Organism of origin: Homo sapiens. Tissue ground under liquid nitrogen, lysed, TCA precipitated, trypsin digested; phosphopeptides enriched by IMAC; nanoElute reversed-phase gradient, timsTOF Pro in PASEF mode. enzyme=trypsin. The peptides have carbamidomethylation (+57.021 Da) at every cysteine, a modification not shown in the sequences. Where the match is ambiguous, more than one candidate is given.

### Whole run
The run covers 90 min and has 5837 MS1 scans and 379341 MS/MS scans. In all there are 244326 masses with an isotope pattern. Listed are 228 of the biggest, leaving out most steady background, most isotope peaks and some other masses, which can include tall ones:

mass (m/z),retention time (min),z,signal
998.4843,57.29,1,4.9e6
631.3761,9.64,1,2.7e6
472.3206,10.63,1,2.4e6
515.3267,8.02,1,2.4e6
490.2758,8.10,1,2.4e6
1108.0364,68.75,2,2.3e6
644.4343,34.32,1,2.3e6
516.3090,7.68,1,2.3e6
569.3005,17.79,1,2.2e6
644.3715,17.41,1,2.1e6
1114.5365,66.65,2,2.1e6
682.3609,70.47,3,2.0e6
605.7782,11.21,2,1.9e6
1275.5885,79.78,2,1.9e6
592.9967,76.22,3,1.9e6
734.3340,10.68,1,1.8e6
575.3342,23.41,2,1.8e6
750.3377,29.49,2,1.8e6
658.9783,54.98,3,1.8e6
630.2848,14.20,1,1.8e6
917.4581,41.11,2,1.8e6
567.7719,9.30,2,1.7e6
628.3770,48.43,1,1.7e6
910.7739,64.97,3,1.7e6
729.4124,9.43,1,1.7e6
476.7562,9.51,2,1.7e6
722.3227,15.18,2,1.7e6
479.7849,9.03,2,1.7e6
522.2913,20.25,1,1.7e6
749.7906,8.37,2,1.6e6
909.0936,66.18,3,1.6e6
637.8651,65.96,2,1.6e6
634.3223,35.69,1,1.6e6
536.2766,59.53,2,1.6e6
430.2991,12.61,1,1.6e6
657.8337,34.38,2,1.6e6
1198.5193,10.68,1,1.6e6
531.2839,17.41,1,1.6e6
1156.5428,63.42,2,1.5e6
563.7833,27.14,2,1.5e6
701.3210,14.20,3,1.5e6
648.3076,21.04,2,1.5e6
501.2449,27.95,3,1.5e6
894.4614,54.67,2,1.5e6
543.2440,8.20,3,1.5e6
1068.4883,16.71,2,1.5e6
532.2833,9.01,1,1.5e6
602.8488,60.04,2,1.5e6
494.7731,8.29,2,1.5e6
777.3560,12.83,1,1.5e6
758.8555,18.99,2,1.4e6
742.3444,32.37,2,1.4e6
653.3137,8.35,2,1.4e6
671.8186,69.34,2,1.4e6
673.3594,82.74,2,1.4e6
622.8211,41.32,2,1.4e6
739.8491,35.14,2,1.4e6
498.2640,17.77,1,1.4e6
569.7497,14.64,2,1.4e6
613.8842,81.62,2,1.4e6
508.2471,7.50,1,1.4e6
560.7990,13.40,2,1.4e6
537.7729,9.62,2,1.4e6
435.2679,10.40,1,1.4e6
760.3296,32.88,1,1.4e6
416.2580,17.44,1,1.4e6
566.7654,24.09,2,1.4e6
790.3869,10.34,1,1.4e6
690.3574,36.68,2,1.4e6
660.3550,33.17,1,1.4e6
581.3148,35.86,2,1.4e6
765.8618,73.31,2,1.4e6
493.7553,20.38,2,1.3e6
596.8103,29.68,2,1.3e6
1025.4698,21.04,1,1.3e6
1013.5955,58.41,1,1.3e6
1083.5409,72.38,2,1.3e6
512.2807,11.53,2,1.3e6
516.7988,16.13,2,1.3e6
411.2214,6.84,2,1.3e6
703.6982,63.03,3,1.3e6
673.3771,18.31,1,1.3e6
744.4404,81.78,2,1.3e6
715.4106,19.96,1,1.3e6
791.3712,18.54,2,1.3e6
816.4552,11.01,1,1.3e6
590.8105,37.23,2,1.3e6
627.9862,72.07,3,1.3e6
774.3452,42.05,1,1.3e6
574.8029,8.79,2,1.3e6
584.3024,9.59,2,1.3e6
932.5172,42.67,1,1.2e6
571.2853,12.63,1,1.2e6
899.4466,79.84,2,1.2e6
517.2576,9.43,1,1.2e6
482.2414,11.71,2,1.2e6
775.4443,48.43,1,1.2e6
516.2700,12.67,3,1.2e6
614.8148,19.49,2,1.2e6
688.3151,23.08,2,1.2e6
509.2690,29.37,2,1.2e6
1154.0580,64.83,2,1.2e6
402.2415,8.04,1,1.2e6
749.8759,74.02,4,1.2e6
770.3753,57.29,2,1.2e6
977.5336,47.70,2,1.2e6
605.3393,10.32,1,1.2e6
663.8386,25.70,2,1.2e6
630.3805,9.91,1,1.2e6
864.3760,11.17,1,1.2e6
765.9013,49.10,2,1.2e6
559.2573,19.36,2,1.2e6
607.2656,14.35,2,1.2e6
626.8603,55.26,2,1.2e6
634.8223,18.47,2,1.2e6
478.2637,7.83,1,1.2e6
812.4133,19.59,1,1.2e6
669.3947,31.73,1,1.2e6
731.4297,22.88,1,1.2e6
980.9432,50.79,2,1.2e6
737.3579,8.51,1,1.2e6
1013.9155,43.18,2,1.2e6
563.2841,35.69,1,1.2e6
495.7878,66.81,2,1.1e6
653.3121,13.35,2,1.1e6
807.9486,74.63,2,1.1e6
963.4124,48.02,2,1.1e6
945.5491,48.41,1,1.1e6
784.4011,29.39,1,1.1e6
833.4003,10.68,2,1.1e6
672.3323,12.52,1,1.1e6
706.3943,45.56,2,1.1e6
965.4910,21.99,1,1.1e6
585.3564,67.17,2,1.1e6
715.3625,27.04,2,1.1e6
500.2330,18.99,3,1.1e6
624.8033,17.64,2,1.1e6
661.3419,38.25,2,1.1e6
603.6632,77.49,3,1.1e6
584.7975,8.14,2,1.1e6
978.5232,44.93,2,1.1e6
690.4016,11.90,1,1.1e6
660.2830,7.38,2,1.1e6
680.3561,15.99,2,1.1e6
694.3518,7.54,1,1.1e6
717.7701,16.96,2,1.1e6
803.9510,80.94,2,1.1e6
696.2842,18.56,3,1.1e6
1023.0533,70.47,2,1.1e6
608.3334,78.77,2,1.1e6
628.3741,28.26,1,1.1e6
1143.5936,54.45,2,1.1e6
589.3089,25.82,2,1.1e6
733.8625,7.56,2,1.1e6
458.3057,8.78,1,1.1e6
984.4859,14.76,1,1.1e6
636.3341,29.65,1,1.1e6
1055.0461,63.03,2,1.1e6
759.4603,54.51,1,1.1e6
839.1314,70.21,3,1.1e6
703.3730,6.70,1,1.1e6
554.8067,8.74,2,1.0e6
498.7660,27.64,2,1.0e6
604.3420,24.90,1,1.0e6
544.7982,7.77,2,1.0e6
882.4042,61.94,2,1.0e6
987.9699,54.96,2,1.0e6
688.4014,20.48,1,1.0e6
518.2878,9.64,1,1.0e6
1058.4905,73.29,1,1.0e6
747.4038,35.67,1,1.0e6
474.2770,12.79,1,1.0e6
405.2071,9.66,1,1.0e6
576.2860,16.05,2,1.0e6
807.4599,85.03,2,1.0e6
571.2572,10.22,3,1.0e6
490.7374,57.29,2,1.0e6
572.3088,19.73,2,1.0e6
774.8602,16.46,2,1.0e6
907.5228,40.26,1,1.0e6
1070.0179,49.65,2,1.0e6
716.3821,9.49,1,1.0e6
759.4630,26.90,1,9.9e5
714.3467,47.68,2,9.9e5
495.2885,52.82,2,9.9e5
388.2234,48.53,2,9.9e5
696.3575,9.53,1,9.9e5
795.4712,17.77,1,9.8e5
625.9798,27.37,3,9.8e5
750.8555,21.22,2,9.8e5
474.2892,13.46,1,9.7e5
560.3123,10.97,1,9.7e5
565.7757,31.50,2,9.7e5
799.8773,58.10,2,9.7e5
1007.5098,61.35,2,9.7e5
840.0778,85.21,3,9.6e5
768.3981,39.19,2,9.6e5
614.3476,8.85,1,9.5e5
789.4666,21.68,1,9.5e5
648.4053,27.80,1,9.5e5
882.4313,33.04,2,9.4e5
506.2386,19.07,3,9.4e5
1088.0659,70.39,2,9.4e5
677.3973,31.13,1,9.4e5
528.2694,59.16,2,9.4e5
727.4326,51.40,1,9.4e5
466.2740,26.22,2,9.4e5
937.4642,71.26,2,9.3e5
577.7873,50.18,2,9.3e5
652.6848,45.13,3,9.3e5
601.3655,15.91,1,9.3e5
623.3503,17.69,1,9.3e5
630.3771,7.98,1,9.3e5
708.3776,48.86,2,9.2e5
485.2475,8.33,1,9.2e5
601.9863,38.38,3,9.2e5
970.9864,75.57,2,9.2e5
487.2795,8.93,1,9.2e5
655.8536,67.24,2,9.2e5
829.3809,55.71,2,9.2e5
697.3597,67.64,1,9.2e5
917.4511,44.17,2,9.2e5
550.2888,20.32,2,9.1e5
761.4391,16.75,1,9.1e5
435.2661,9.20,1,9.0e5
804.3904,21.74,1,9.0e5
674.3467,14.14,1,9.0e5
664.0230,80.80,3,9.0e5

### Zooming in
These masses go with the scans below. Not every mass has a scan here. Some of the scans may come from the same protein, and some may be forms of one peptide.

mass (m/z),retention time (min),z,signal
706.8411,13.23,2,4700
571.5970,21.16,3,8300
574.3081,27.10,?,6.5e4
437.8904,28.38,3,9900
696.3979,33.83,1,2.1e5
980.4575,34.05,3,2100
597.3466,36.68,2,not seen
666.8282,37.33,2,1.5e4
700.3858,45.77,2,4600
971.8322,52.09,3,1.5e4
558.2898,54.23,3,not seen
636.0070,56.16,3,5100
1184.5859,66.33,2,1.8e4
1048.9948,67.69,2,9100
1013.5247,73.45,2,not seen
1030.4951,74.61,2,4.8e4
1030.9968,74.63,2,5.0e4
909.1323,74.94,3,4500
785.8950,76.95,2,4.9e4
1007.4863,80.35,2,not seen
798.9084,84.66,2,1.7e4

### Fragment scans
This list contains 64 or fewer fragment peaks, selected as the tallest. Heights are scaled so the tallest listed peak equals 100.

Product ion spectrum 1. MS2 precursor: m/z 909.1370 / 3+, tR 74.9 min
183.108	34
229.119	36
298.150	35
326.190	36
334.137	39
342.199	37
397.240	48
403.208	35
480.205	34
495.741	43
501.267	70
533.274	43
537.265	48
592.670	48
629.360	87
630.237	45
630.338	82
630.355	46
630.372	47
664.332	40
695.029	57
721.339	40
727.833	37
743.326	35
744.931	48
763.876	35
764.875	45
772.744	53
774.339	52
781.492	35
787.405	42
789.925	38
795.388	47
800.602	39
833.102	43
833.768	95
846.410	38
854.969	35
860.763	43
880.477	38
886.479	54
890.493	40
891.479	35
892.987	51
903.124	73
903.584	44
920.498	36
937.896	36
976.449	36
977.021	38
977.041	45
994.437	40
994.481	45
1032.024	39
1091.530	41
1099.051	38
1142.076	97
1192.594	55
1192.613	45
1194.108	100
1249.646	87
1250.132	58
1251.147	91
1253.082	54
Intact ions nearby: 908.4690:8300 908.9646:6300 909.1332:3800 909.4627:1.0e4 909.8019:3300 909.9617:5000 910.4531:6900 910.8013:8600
Putative peptide: EVITSDELMAHLGNCLLSIKPQEK
Probability: 90%
From: Ubiquitin carboxyl-terminal hydrolase MINDY-1 (MINDY1, Q8N5J2)
Peak assignments: y4 = 501.27, y5 = 629.36, y20++ = 1142.08, y21++ = 1192.59, y22+++ = 833.10, b2 = 229.12, b3 = 342.20, b7 = 774.34, y18-H2O++ = 1032.02, precursor-H2O+++ = 903.12

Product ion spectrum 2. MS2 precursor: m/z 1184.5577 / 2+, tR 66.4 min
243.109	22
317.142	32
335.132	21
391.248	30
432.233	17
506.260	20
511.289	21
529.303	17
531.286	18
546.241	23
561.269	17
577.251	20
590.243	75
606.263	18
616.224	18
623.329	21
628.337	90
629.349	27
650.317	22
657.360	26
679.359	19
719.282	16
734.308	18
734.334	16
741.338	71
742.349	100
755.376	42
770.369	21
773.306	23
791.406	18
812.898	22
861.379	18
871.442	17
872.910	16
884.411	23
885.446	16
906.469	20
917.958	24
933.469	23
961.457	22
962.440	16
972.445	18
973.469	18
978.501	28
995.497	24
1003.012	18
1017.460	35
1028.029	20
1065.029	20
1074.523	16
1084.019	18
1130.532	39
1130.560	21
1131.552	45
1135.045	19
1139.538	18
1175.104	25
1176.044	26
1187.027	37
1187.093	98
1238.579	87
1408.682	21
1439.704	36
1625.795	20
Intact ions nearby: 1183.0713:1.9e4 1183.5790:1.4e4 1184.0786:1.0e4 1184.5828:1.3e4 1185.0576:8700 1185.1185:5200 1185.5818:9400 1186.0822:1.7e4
Putative peptide: M[Oxidation]DLDVEQLGIPEQEYSCVVK
Probability: 60%
From: Proliferating cell nuclear antigen (PCNA, P12004), if the peptide is right
Peak assignments: y6 = 755.38, y7 = 884.41, y10 = 1238.58, y12 = 1408.68, b5 = 590.24, b6 = 719.28, b9 = 1017.46, b10 = 1130.53, precursor-NH3++ = 1176.04

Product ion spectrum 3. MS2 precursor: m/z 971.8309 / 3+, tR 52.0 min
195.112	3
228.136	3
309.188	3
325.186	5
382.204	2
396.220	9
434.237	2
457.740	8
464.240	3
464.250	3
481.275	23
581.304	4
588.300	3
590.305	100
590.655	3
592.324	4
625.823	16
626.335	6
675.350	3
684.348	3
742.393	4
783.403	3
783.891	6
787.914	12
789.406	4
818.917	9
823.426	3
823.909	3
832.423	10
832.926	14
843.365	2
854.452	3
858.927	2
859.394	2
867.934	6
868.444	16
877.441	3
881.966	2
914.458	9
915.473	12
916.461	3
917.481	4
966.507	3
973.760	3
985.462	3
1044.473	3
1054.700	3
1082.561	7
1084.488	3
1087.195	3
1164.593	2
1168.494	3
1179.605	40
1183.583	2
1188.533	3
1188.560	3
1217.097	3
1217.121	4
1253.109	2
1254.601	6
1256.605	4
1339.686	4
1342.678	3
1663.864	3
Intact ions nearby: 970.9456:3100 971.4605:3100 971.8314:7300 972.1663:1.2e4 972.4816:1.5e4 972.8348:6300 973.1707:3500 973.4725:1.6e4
Putative peptide: IGNPVPYNEGLGQPQVAPPAPAASPAASSR
Probability: 90%
Peak assignments: y6 = 588.30, y7 = 675.35, y10 = 914.46, y10++ = 457.74, y12 = 1082.56, y13 = 1179.61, y13++ = 590.31, y14++ = 625.82, y17++ = 787.91, y25++ = 1217.12, b4 = 382.20, b5 = 481.28, b13 = 1339.69, b16 = 1663.86, y13-H2O++ = 581.30, b5-NH3 = 464.25, int. PP = 195.11, int. PQV = 325.19, int. LGQP = 396.22, int. PPAPA = 434.24

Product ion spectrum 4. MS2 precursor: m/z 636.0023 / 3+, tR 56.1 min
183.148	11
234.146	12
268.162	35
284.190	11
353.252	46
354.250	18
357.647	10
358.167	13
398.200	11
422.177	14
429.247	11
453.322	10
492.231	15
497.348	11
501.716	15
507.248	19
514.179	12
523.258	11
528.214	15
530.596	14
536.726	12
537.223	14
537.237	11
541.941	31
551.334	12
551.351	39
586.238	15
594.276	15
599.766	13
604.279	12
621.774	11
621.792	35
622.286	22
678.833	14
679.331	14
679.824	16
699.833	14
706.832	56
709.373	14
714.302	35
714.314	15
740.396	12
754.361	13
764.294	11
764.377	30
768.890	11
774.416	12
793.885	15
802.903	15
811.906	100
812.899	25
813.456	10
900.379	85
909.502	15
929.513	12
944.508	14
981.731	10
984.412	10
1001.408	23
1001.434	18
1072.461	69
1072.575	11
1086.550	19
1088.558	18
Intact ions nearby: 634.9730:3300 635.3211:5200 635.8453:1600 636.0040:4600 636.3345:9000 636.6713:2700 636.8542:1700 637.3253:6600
Putative peptide: ALVPLGIGIATGEQCHNR
Probability: 99%
From: Mitochondrial enolase superfamily member 1 (ENOSF1, Q7L5Y1)
Peak assignments: y5 = 714.31, y6++ = 422.18, y7 = 900.38, y8 = 1001.43, y9 = 1072.46, y9++ = 536.73, y11++ = 621.79, y13++ = 706.83, y15++ = 811.91, b6 = 551.35, y8-NH3 = 984.41, y9-NH3++ = 528.21, y14-H2O++ = 754.36, y15-H2O++ = 802.90, y9++ iso1 = 537.22

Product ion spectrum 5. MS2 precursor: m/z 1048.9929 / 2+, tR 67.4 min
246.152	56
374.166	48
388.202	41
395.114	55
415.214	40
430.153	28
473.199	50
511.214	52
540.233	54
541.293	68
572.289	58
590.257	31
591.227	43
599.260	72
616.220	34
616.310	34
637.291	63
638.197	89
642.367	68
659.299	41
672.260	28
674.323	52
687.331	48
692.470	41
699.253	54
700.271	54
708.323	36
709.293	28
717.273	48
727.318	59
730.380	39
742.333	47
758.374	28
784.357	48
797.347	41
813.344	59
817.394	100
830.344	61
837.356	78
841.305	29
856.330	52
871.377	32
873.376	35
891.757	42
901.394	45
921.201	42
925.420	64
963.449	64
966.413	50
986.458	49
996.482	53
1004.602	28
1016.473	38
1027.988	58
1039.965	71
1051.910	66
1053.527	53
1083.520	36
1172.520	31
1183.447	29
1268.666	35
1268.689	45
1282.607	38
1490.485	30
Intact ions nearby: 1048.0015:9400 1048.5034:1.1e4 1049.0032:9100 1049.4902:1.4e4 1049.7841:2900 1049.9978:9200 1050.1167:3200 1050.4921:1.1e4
Putative peptide: AEDNADTLALVFEAPNQEK with a sodium ion in place of a proton (+21.982 Da) (unlocalised)
Probability: 90%
From: Proliferating cell nuclear antigen (PCNA, P12004)
Peak assignments: y4 = 540.23, y5 = 637.29, y6 = 708.32, y7 = 837.36, y9 = 1083.52, b4 = 430.15, b6 = 616.22, b7 = 717.27, b8 = 830.34, b9 = 901.39, y8-H2O = 966.41, b7-H2O = 699.25, b10-H2O = 996.48, precursor-H2O++ = 1039.97

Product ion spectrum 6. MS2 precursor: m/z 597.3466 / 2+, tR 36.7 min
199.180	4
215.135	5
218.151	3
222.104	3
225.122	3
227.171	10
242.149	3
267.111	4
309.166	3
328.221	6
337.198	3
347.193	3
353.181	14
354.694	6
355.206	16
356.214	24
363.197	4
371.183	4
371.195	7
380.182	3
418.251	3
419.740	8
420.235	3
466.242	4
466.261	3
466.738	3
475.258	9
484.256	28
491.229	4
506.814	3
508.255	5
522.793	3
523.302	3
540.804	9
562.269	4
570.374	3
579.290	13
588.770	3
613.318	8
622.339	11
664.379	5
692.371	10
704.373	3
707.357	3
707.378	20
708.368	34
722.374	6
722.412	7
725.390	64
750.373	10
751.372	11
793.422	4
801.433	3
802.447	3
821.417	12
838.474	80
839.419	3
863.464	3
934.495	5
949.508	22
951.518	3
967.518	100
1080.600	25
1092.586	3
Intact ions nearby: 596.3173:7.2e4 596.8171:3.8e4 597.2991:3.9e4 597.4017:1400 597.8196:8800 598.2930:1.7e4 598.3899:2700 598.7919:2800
Putative peptide: unknown

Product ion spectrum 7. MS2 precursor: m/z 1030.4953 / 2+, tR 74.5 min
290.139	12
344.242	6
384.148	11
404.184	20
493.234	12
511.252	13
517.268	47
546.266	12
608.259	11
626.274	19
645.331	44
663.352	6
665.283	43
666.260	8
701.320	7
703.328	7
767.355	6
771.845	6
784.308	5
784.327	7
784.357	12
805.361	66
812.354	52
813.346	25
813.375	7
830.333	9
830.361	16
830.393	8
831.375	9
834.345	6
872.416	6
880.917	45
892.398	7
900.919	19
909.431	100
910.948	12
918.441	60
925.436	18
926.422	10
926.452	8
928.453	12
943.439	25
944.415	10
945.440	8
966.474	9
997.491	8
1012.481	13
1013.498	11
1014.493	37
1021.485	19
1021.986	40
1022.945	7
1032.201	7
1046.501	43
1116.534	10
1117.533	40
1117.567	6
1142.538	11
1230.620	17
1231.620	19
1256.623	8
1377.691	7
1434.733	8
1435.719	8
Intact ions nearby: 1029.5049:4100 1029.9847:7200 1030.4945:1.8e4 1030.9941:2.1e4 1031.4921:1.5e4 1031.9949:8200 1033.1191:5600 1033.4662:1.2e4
Putative peptide: EIGPNDGFLAQLCQLNDR
Probability: 99%
From: Dual specificity protein phosphatase 3 (DUSP3, P51452)
Peak assignments: y3 = 404.18, y4 = 517.27, y5 = 645.33, y6 = 805.36, y7 = 918.44, y8 = 1046.50, y9 = 1117.53, y10 = 1230.62, y11 = 1377.69, y12 = 1434.73, y15++ = 880.92, y16++ = 909.43, b5 = 511.25, b6 = 626.27, b8 = 830.36, b9 = 943.44, b10 = 1014.49, b11 = 1142.54, y15-NH3++ = 872.42, y16-NH3++ = 900.92, b5-H2O = 493.23, b6-H2O = 608.26, b7-H2O = 665.28, b7-NH3 = 666.26, b8-H2O = 812.35, b8-NH3 = 813.35, b9-H2O = 925.44, b9-NH3 = 926.42, precursor-H2O++ = 1021.49, precursor-NH3++ = 1021.99, int. GPND = 384.15, y10 iso1 = 1231.62

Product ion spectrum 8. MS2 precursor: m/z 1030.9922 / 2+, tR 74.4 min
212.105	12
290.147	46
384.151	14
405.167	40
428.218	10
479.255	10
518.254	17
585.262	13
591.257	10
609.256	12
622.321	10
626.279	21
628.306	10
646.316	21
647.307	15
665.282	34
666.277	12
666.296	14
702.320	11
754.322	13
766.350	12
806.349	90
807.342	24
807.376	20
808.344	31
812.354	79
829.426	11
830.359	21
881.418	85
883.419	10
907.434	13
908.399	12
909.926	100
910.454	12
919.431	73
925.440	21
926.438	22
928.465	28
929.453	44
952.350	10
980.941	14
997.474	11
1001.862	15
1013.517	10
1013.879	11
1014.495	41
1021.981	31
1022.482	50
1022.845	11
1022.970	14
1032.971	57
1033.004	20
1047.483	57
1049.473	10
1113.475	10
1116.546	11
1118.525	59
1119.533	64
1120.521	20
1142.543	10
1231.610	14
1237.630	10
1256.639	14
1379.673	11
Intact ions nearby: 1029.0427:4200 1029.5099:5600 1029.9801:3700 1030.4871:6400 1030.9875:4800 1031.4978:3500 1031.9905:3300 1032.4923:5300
Relative to scan 7, this peptide measures about 0.99 Da heavier. Shared peaks include scan 7's b6, b8, b10 and b11. Shifted by that mass: that scan's y3 to 405.17, y4 to 518.25, y5 to 646.32, y6 to 806.35, y7 to 919.43.
Putative peptide: EIGPNDGFLAQLCQLN[Deamidated]DR
Probability: 99%
From: Dual specificity protein phosphatase 3 (DUSP3, P51452)
Peak assignments: y2 = 290.15, y3 = 405.17, y4 = 518.25, y5 = 646.32, y6 = 806.35, y7 = 919.43, y8 = 1047.48, y9 = 1118.53, y10 = 1231.61, y15++ = 881.42, y16++ = 909.93, b6 = 626.28, b8 = 830.36, b10 = 1014.50, b11 = 1142.54, y5-H2O = 628.31, b6-NH3 = 609.26, b7-H2O = 665.28, b7-NH3 = 666.28, b8-H2O = 812.35, b9-H2O = 925.44, b9-NH3 = 926.44, b10-NH3 = 997.47, b12-H2O = 1237.63, precursor-H2O++ = 1021.98, precursor-NH3++ = 1022.48, int. PN = 212.11, int. GPND = 384.15, y9 iso1 = 1119.53

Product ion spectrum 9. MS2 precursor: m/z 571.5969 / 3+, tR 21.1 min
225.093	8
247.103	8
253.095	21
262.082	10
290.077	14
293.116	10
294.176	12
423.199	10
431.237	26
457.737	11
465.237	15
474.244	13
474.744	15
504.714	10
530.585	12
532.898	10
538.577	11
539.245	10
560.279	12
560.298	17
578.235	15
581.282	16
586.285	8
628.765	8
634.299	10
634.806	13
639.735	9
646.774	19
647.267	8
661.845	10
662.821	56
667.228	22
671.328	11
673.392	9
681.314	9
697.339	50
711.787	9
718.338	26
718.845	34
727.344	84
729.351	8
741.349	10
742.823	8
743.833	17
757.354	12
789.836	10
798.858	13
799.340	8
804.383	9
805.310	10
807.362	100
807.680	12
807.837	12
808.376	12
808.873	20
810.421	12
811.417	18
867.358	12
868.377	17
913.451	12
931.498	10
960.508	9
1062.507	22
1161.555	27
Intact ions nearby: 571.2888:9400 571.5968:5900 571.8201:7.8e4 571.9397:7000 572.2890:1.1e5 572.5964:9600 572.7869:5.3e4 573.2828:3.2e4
Putative peptide: VCEYVDHLHEHFK
Probability: 99%
From: Mitochondrial enolase superfamily member 1 (ENOSF1, Q7L5Y1)
Peak assignments: y2 = 294.18, y3 = 431.24, y4 = 560.28, y5 = 697.34, y6 = 810.42, y7++ = 474.24, y8 = 1062.51, y10++ = 662.82, y11++ = 727.34, y12++ = 807.36, y12+++ = 538.58, y7-H2O++ = 465.24, y11-H2O++ = 718.34, int. CE-CO = 262.08, int. CE = 290.08, y7++ iso1 = 474.74, y11-H2O++ iso1 = 718.85

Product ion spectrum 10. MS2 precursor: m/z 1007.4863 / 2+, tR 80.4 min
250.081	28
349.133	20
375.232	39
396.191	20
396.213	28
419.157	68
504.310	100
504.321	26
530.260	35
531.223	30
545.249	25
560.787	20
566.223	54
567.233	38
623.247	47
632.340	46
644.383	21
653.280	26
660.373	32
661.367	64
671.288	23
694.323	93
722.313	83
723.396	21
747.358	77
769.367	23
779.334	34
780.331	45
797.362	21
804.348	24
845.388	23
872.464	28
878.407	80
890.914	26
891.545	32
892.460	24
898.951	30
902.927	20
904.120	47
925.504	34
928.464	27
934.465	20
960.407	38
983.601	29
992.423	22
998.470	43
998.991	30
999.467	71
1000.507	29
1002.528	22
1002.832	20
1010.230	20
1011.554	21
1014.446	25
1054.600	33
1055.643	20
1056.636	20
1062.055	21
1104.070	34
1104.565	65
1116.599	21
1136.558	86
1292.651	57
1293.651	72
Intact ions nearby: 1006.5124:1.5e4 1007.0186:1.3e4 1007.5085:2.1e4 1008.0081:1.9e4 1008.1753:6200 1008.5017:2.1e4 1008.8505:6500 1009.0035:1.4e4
Putative peptide: M[Oxidation]AEAFGVGVEFIDQELSR
Probability: 99%
From: 26S proteasome non-ATPase regulatory subunit 6 (PSMD6, Q15008)
Peak assignments: y3 = 375.23, y5 = 632.34, y6 = 747.36, y9 = 1136.56, y11 = 1292.65, b4 = 419.16, b5 = 566.22, b6 = 623.25, b7 = 722.31, b8 = 779.33, b9 = 878.41, a7 = 694.32, precursor-H2O++ = 998.47, y11 iso1 = 1293.65

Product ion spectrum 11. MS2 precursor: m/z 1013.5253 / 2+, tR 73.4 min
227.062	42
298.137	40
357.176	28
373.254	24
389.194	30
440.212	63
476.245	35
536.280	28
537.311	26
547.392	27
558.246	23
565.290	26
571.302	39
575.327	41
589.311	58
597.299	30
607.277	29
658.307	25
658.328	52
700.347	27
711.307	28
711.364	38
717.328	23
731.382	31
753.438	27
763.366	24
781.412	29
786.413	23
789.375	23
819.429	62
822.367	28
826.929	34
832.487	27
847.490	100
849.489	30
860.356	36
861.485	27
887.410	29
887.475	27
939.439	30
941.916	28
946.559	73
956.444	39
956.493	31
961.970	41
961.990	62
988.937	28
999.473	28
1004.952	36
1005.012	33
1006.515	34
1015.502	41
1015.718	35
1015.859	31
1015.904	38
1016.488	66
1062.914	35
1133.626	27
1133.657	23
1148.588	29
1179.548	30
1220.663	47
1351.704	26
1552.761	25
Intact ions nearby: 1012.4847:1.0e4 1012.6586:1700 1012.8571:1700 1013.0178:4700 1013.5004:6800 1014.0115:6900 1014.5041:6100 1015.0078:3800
Putative peptide: SSTVTLSMSADVPLVVEYK
Probability: 45%
From: Proliferating cell nuclear antigen (PCNA, P12004), if the peptide is right
Peak assignments: y7 = 847.49, y8 = 946.56, b5 = 476.25, b6 = 589.31, b12 = 1179.55, b4-H2O = 357.18, b6-H2O = 571.30, b7-H2O = 658.33, b8-H2O = 789.38, precursor-NH3++ = 1005.01

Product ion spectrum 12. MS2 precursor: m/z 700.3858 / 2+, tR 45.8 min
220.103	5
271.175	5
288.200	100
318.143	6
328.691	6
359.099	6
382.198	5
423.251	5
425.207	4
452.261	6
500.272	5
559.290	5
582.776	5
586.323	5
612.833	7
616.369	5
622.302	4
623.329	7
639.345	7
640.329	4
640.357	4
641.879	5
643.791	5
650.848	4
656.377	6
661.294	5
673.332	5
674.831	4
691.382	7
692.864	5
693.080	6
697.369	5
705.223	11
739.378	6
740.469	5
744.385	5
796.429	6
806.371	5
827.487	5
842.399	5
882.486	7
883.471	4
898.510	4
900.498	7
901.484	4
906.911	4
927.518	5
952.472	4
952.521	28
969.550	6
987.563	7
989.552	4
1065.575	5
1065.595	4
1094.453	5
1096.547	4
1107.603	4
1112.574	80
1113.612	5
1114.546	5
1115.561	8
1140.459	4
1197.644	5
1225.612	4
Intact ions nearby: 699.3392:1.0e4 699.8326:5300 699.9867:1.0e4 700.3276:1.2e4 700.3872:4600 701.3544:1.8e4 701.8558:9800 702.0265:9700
Putative peptide: VSMIALERPDLR
Probability: 99%
From: 26S proteasome non-ATPase regulatory subunit 6 (PSMD6, Q15008)
Peak assignments: y2 = 288.20, y4 = 500.27, y5 = 656.38, y7 = 898.51, y8 = 969.55, y11++ = 650.85, b3 = 318.14, b7 = 744.39, b8 = 900.50, b10 = 1112.57, y2-NH3 = 271.18, y5-NH3 = 639.35, y8-NH3 = 952.52, y9-NH3 = 1065.60, b8-H2O = 882.49, b8-NH3 = 883.47, precursor-H2O++ = 691.38

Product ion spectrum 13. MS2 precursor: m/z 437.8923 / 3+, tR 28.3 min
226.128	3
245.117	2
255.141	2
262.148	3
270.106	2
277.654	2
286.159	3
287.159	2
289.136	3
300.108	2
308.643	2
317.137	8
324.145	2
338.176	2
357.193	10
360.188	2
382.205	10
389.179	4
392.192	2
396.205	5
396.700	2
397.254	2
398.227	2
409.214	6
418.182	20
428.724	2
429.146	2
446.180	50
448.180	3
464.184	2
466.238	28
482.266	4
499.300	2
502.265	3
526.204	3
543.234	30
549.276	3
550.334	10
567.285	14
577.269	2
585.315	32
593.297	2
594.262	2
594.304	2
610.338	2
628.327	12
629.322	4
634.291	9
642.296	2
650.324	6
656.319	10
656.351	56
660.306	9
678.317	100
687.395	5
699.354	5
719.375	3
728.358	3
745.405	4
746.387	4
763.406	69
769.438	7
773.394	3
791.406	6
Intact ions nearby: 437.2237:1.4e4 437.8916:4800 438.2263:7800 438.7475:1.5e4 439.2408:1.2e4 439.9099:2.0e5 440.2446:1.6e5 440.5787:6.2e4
Putative peptide: unassigned

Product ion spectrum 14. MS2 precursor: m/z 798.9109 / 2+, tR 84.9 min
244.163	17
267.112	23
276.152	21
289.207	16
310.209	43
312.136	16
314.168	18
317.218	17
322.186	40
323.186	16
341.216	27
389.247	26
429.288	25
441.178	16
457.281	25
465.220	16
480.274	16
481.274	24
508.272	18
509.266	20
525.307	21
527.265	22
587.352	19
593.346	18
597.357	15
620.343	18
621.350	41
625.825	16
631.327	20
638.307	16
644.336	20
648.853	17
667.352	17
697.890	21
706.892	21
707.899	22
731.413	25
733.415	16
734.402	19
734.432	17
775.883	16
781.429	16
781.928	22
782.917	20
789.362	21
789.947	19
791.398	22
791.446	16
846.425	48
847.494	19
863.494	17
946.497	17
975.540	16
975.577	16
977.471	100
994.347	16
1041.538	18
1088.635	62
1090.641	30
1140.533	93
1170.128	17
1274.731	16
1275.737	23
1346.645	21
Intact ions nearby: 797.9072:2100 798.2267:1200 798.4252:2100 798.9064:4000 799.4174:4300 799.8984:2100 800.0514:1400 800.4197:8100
Putative peptide: [Delta:H(2)C(2)]-IGLFYMDNDLITR
Probability: 85%
From: 26S proteasome non-ATPase regulatory subunit 6 (PSMD6, Q15008)
Peak assignments: y3 = 389.25, y6 = 731.41, y7 = 846.43, y8 = 977.47, y9 = 1140.53, b3 = 310.21, b4 = 457.28, b5 = 620.34, a4 = 429.29

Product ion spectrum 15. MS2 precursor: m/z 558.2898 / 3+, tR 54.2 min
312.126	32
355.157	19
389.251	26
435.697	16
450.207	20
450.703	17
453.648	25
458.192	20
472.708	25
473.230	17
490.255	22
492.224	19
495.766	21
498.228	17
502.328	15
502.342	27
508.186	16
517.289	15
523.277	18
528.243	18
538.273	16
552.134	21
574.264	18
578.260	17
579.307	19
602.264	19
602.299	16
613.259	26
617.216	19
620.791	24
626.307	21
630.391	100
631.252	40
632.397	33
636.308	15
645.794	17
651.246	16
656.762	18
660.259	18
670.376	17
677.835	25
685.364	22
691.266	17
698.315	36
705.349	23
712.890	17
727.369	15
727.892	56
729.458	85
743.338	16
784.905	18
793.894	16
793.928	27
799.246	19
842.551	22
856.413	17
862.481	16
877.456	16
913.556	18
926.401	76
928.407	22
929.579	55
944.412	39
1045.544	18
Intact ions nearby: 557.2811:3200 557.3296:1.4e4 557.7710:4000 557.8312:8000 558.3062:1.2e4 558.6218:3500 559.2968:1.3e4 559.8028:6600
Putative peptide: SMDSSHVSLVQLTLR
Probability: 99%
From: Proliferating cell nuclear antigen (PCNA, P12004)
Peak assignments: y3 = 389.25, y4 = 502.33, y5 = 630.39, y6 = 729.46, y7 = 842.55, y8 = 929.58, y12++ = 670.38, y13++ = 727.89, b9 = 944.41, b9++ = 472.71, y14-NH3++ = 784.91, b9-H2O = 926.40

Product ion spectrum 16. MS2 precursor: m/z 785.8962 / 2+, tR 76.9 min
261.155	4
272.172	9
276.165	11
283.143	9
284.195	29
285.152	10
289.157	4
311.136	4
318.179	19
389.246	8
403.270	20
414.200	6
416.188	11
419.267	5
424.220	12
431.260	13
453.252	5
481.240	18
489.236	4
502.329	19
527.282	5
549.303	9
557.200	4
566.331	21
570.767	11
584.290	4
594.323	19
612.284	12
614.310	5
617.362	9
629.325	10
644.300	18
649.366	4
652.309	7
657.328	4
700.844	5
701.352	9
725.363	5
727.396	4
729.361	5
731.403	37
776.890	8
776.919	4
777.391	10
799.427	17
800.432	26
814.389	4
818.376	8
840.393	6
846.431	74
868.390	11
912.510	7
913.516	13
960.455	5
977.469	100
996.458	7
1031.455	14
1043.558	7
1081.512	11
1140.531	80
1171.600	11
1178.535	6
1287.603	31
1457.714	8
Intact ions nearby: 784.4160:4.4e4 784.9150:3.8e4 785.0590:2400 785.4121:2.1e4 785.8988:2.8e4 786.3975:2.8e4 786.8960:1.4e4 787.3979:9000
Compared with scan 14, the neutral mass is about 26.03 Da lighter. Shared peaks include that scan's y3, y6, y7, y8 and y9. Shifted by that mass: that scan's b4 to 431.26, b5 to 594.32.
Putative peptide: IGLFYMDNDLITR
Probability: 99%
From: 26S proteasome non-ATPase regulatory subunit 6 (PSMD6, Q15008)
Peak assignments: y2 = 276.17, y3 = 389.25, y4 = 502.33, y5 = 617.36, y6 = 731.40, y7 = 846.43, y8 = 977.47, y8++ = 489.24, y9 = 1140.53, y9++ = 570.77, y10 = 1287.60, y10++ = 644.30, y11++ = 700.84, y12 = 1457.71, y12++ = 729.36, b3 = 284.20, b4 = 431.26, b5 = 594.32, b6 = 725.36, b7 = 840.39, y8-NH3 = 960.46, a4 = 403.27, a5 = 566.33, precursor-H2O++ = 776.89, precursor-NH3++ = 777.39, int. FY-CO = 283.14, int. FY = 311.14, int. GLF = 318.18, int. LFY = 424.22, int. GLFY = 481.24, int. FYMD = 557.20

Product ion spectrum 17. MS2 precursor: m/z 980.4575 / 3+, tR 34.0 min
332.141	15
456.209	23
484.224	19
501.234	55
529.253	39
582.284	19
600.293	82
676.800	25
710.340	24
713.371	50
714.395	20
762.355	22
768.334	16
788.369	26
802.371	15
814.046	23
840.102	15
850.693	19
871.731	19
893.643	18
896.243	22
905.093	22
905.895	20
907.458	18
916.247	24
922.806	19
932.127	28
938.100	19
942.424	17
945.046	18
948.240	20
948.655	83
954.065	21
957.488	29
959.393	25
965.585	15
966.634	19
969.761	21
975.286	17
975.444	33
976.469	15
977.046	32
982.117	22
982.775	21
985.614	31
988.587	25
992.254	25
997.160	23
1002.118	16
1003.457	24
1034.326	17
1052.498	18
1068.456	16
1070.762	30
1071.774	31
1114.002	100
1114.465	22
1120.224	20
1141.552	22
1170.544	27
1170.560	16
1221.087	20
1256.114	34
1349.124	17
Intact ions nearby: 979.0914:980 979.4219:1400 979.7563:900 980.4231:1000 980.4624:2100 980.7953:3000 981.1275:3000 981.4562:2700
Putative peptide: AGTAEAVIPENHEVLAGPDEHPQDTDAR
Probability: 60%
From: Ubiquitin carboxyl-terminal hydrolase MINDY-1 (MINDY1, Q8N5J2), if the peptide is right
Peak assignments: y7 = 802.37, y9 = 1068.46, y20++ = 1114.00, y21++ = 1170.54, b6 = 501.23, b7 = 600.29, b8 = 713.37, b7-H2O = 582.28

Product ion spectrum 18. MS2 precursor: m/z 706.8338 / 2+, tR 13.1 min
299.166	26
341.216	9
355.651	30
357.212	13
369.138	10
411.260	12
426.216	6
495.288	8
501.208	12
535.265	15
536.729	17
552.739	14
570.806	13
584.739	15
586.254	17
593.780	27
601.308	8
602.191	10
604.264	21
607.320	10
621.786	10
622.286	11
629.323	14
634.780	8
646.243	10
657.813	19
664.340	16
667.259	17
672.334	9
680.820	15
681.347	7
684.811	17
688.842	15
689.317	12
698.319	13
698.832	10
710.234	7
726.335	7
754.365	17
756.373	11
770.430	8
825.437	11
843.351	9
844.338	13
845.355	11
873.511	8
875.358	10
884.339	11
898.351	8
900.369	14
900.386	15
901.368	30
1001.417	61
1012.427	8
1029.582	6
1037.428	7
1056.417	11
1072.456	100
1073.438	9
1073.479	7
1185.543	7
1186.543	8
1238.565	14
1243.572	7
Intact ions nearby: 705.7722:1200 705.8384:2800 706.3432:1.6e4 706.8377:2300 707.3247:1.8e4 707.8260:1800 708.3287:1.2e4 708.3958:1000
Compared with scan 4, the neutral mass is about 493.33 Da lighter. Shared peaks include that scan's y7, y8, y9, y9++ and y11++.
Putative peptide: GIGIATGEQCHNR
Probability: 99%
From: Mitochondrial enolase superfamily member 1 (ENOSF1, Q7L5Y1)
Peak assignments: y3 = 426.22, y4 = 586.25, y6 = 843.35, y7 = 900.37, y8 = 1001.42, y8++ = 501.21, y9 = 1072.46, y9++ = 536.73, y10 = 1185.54, y11++ = 621.79, b4 = 341.22, b12 = 1238.57, b6-H2O = 495.29, b8-H2O = 681.35, precursor-NH3++ = 698.32, y11++ iso1 = 622.29, y10 iso1 = 1186.54

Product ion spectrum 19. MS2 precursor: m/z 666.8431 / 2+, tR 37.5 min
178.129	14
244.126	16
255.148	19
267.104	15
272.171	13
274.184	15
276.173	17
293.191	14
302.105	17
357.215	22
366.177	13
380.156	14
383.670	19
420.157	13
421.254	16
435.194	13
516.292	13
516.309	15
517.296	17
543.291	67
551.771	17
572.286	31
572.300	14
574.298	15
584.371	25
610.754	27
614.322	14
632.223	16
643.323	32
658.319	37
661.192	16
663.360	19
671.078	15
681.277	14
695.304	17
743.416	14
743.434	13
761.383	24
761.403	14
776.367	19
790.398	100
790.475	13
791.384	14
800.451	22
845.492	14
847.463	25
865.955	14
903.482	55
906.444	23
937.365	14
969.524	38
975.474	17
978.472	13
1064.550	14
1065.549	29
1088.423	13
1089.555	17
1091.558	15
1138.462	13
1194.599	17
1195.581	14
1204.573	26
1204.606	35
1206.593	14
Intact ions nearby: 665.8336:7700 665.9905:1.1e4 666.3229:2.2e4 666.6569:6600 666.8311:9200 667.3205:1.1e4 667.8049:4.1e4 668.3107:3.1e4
Putative peptide: KDWLFAPHYR
Probability: 99%
From: 26S proteasome non-ATPase regulatory subunit 6 (PSMD6, Q15008)
Peak assignments: y4 = 572.30, y5 = 643.32, y6 = 790.40, y7 = 903.48, y8 = 1089.56, y9 = 1204.61, b2 = 244.13, b4 = 543.29, b6 = 761.40, b8-NH3 = 978.47

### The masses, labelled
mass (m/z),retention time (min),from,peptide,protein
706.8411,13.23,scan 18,GIGIATGEQCHNR,ENOSF1
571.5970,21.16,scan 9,VCEYVDHLHEHFK,ENOSF1
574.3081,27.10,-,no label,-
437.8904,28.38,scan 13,no label,-
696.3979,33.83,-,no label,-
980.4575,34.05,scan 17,AGTAEAVIPENHEVLAGPDEHPQDTDAR (uncertain),"MINDY1, if the peptide is right"
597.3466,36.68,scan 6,no label,-
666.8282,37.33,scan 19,KDWLFAPHYR,PSMD6
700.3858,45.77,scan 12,VSMIALERPDLR,PSMD6
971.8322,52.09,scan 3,IGNPVPYNEGLGQPQVAPPAPAASPAASSR,-
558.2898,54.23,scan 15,SMDSSHVSLVQLTLR,PCNA
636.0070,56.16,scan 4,ALVPLGIGIATGEQCHNR,ENOSF1
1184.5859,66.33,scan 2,M[Oxidation]DLDVEQLGIPEQEYSCVVK (uncertain),"PCNA, if the peptide is right"
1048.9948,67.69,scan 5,"AEDNADTLALVFEAPNQEK, carrying a sodium ion in place of a proton (+21.982 Da) at an undetermined site",PCNA
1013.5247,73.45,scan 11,SSTVTLSMSADVPLVVEYK (only a guess),"PCNA, if the peptide is right"
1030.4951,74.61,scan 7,EIGPNDGFLAQLCQLNDR,DUSP3
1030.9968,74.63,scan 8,EIGPNDGFLAQLCQLN[Deamidated]DR,DUSP3
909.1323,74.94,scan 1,EVITSDELMAHLGNCLLSIKPQEK,MINDY1
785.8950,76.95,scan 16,IGLFYMDNDLITR,PSMD6
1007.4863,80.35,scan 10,M[Oxidation]AEAFGVGVEFIDQELSR,PSMD6
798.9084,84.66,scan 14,[Delta:H(2)C(2)]-IGLFYMDNDLITR,PSMD6

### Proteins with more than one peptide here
- Scans 4, 9 and 18: 3 peptides of Mitochondrial enolase superfamily member 1 (ENOSF1, Q7L5Y1). These scans cover residues 293-310 and 384-396 of its 443 residues.
- Scans 5 and 15: 2 peptides of Proliferating cell nuclear antigen (PCNA, P12004). These scans cover residues 39-53 and 92-110 of its 261 residues. Scans 2 and 11 may belong here too.
- Scans 10, 12, 14, 16 and 19: 4 peptides of 26S proteasome non-ATPase regulatory subunit 6 (PSMD6, Q15008). These scans cover residues 147-159, 226-237, 284-293 and 319-336 of its 389 residues.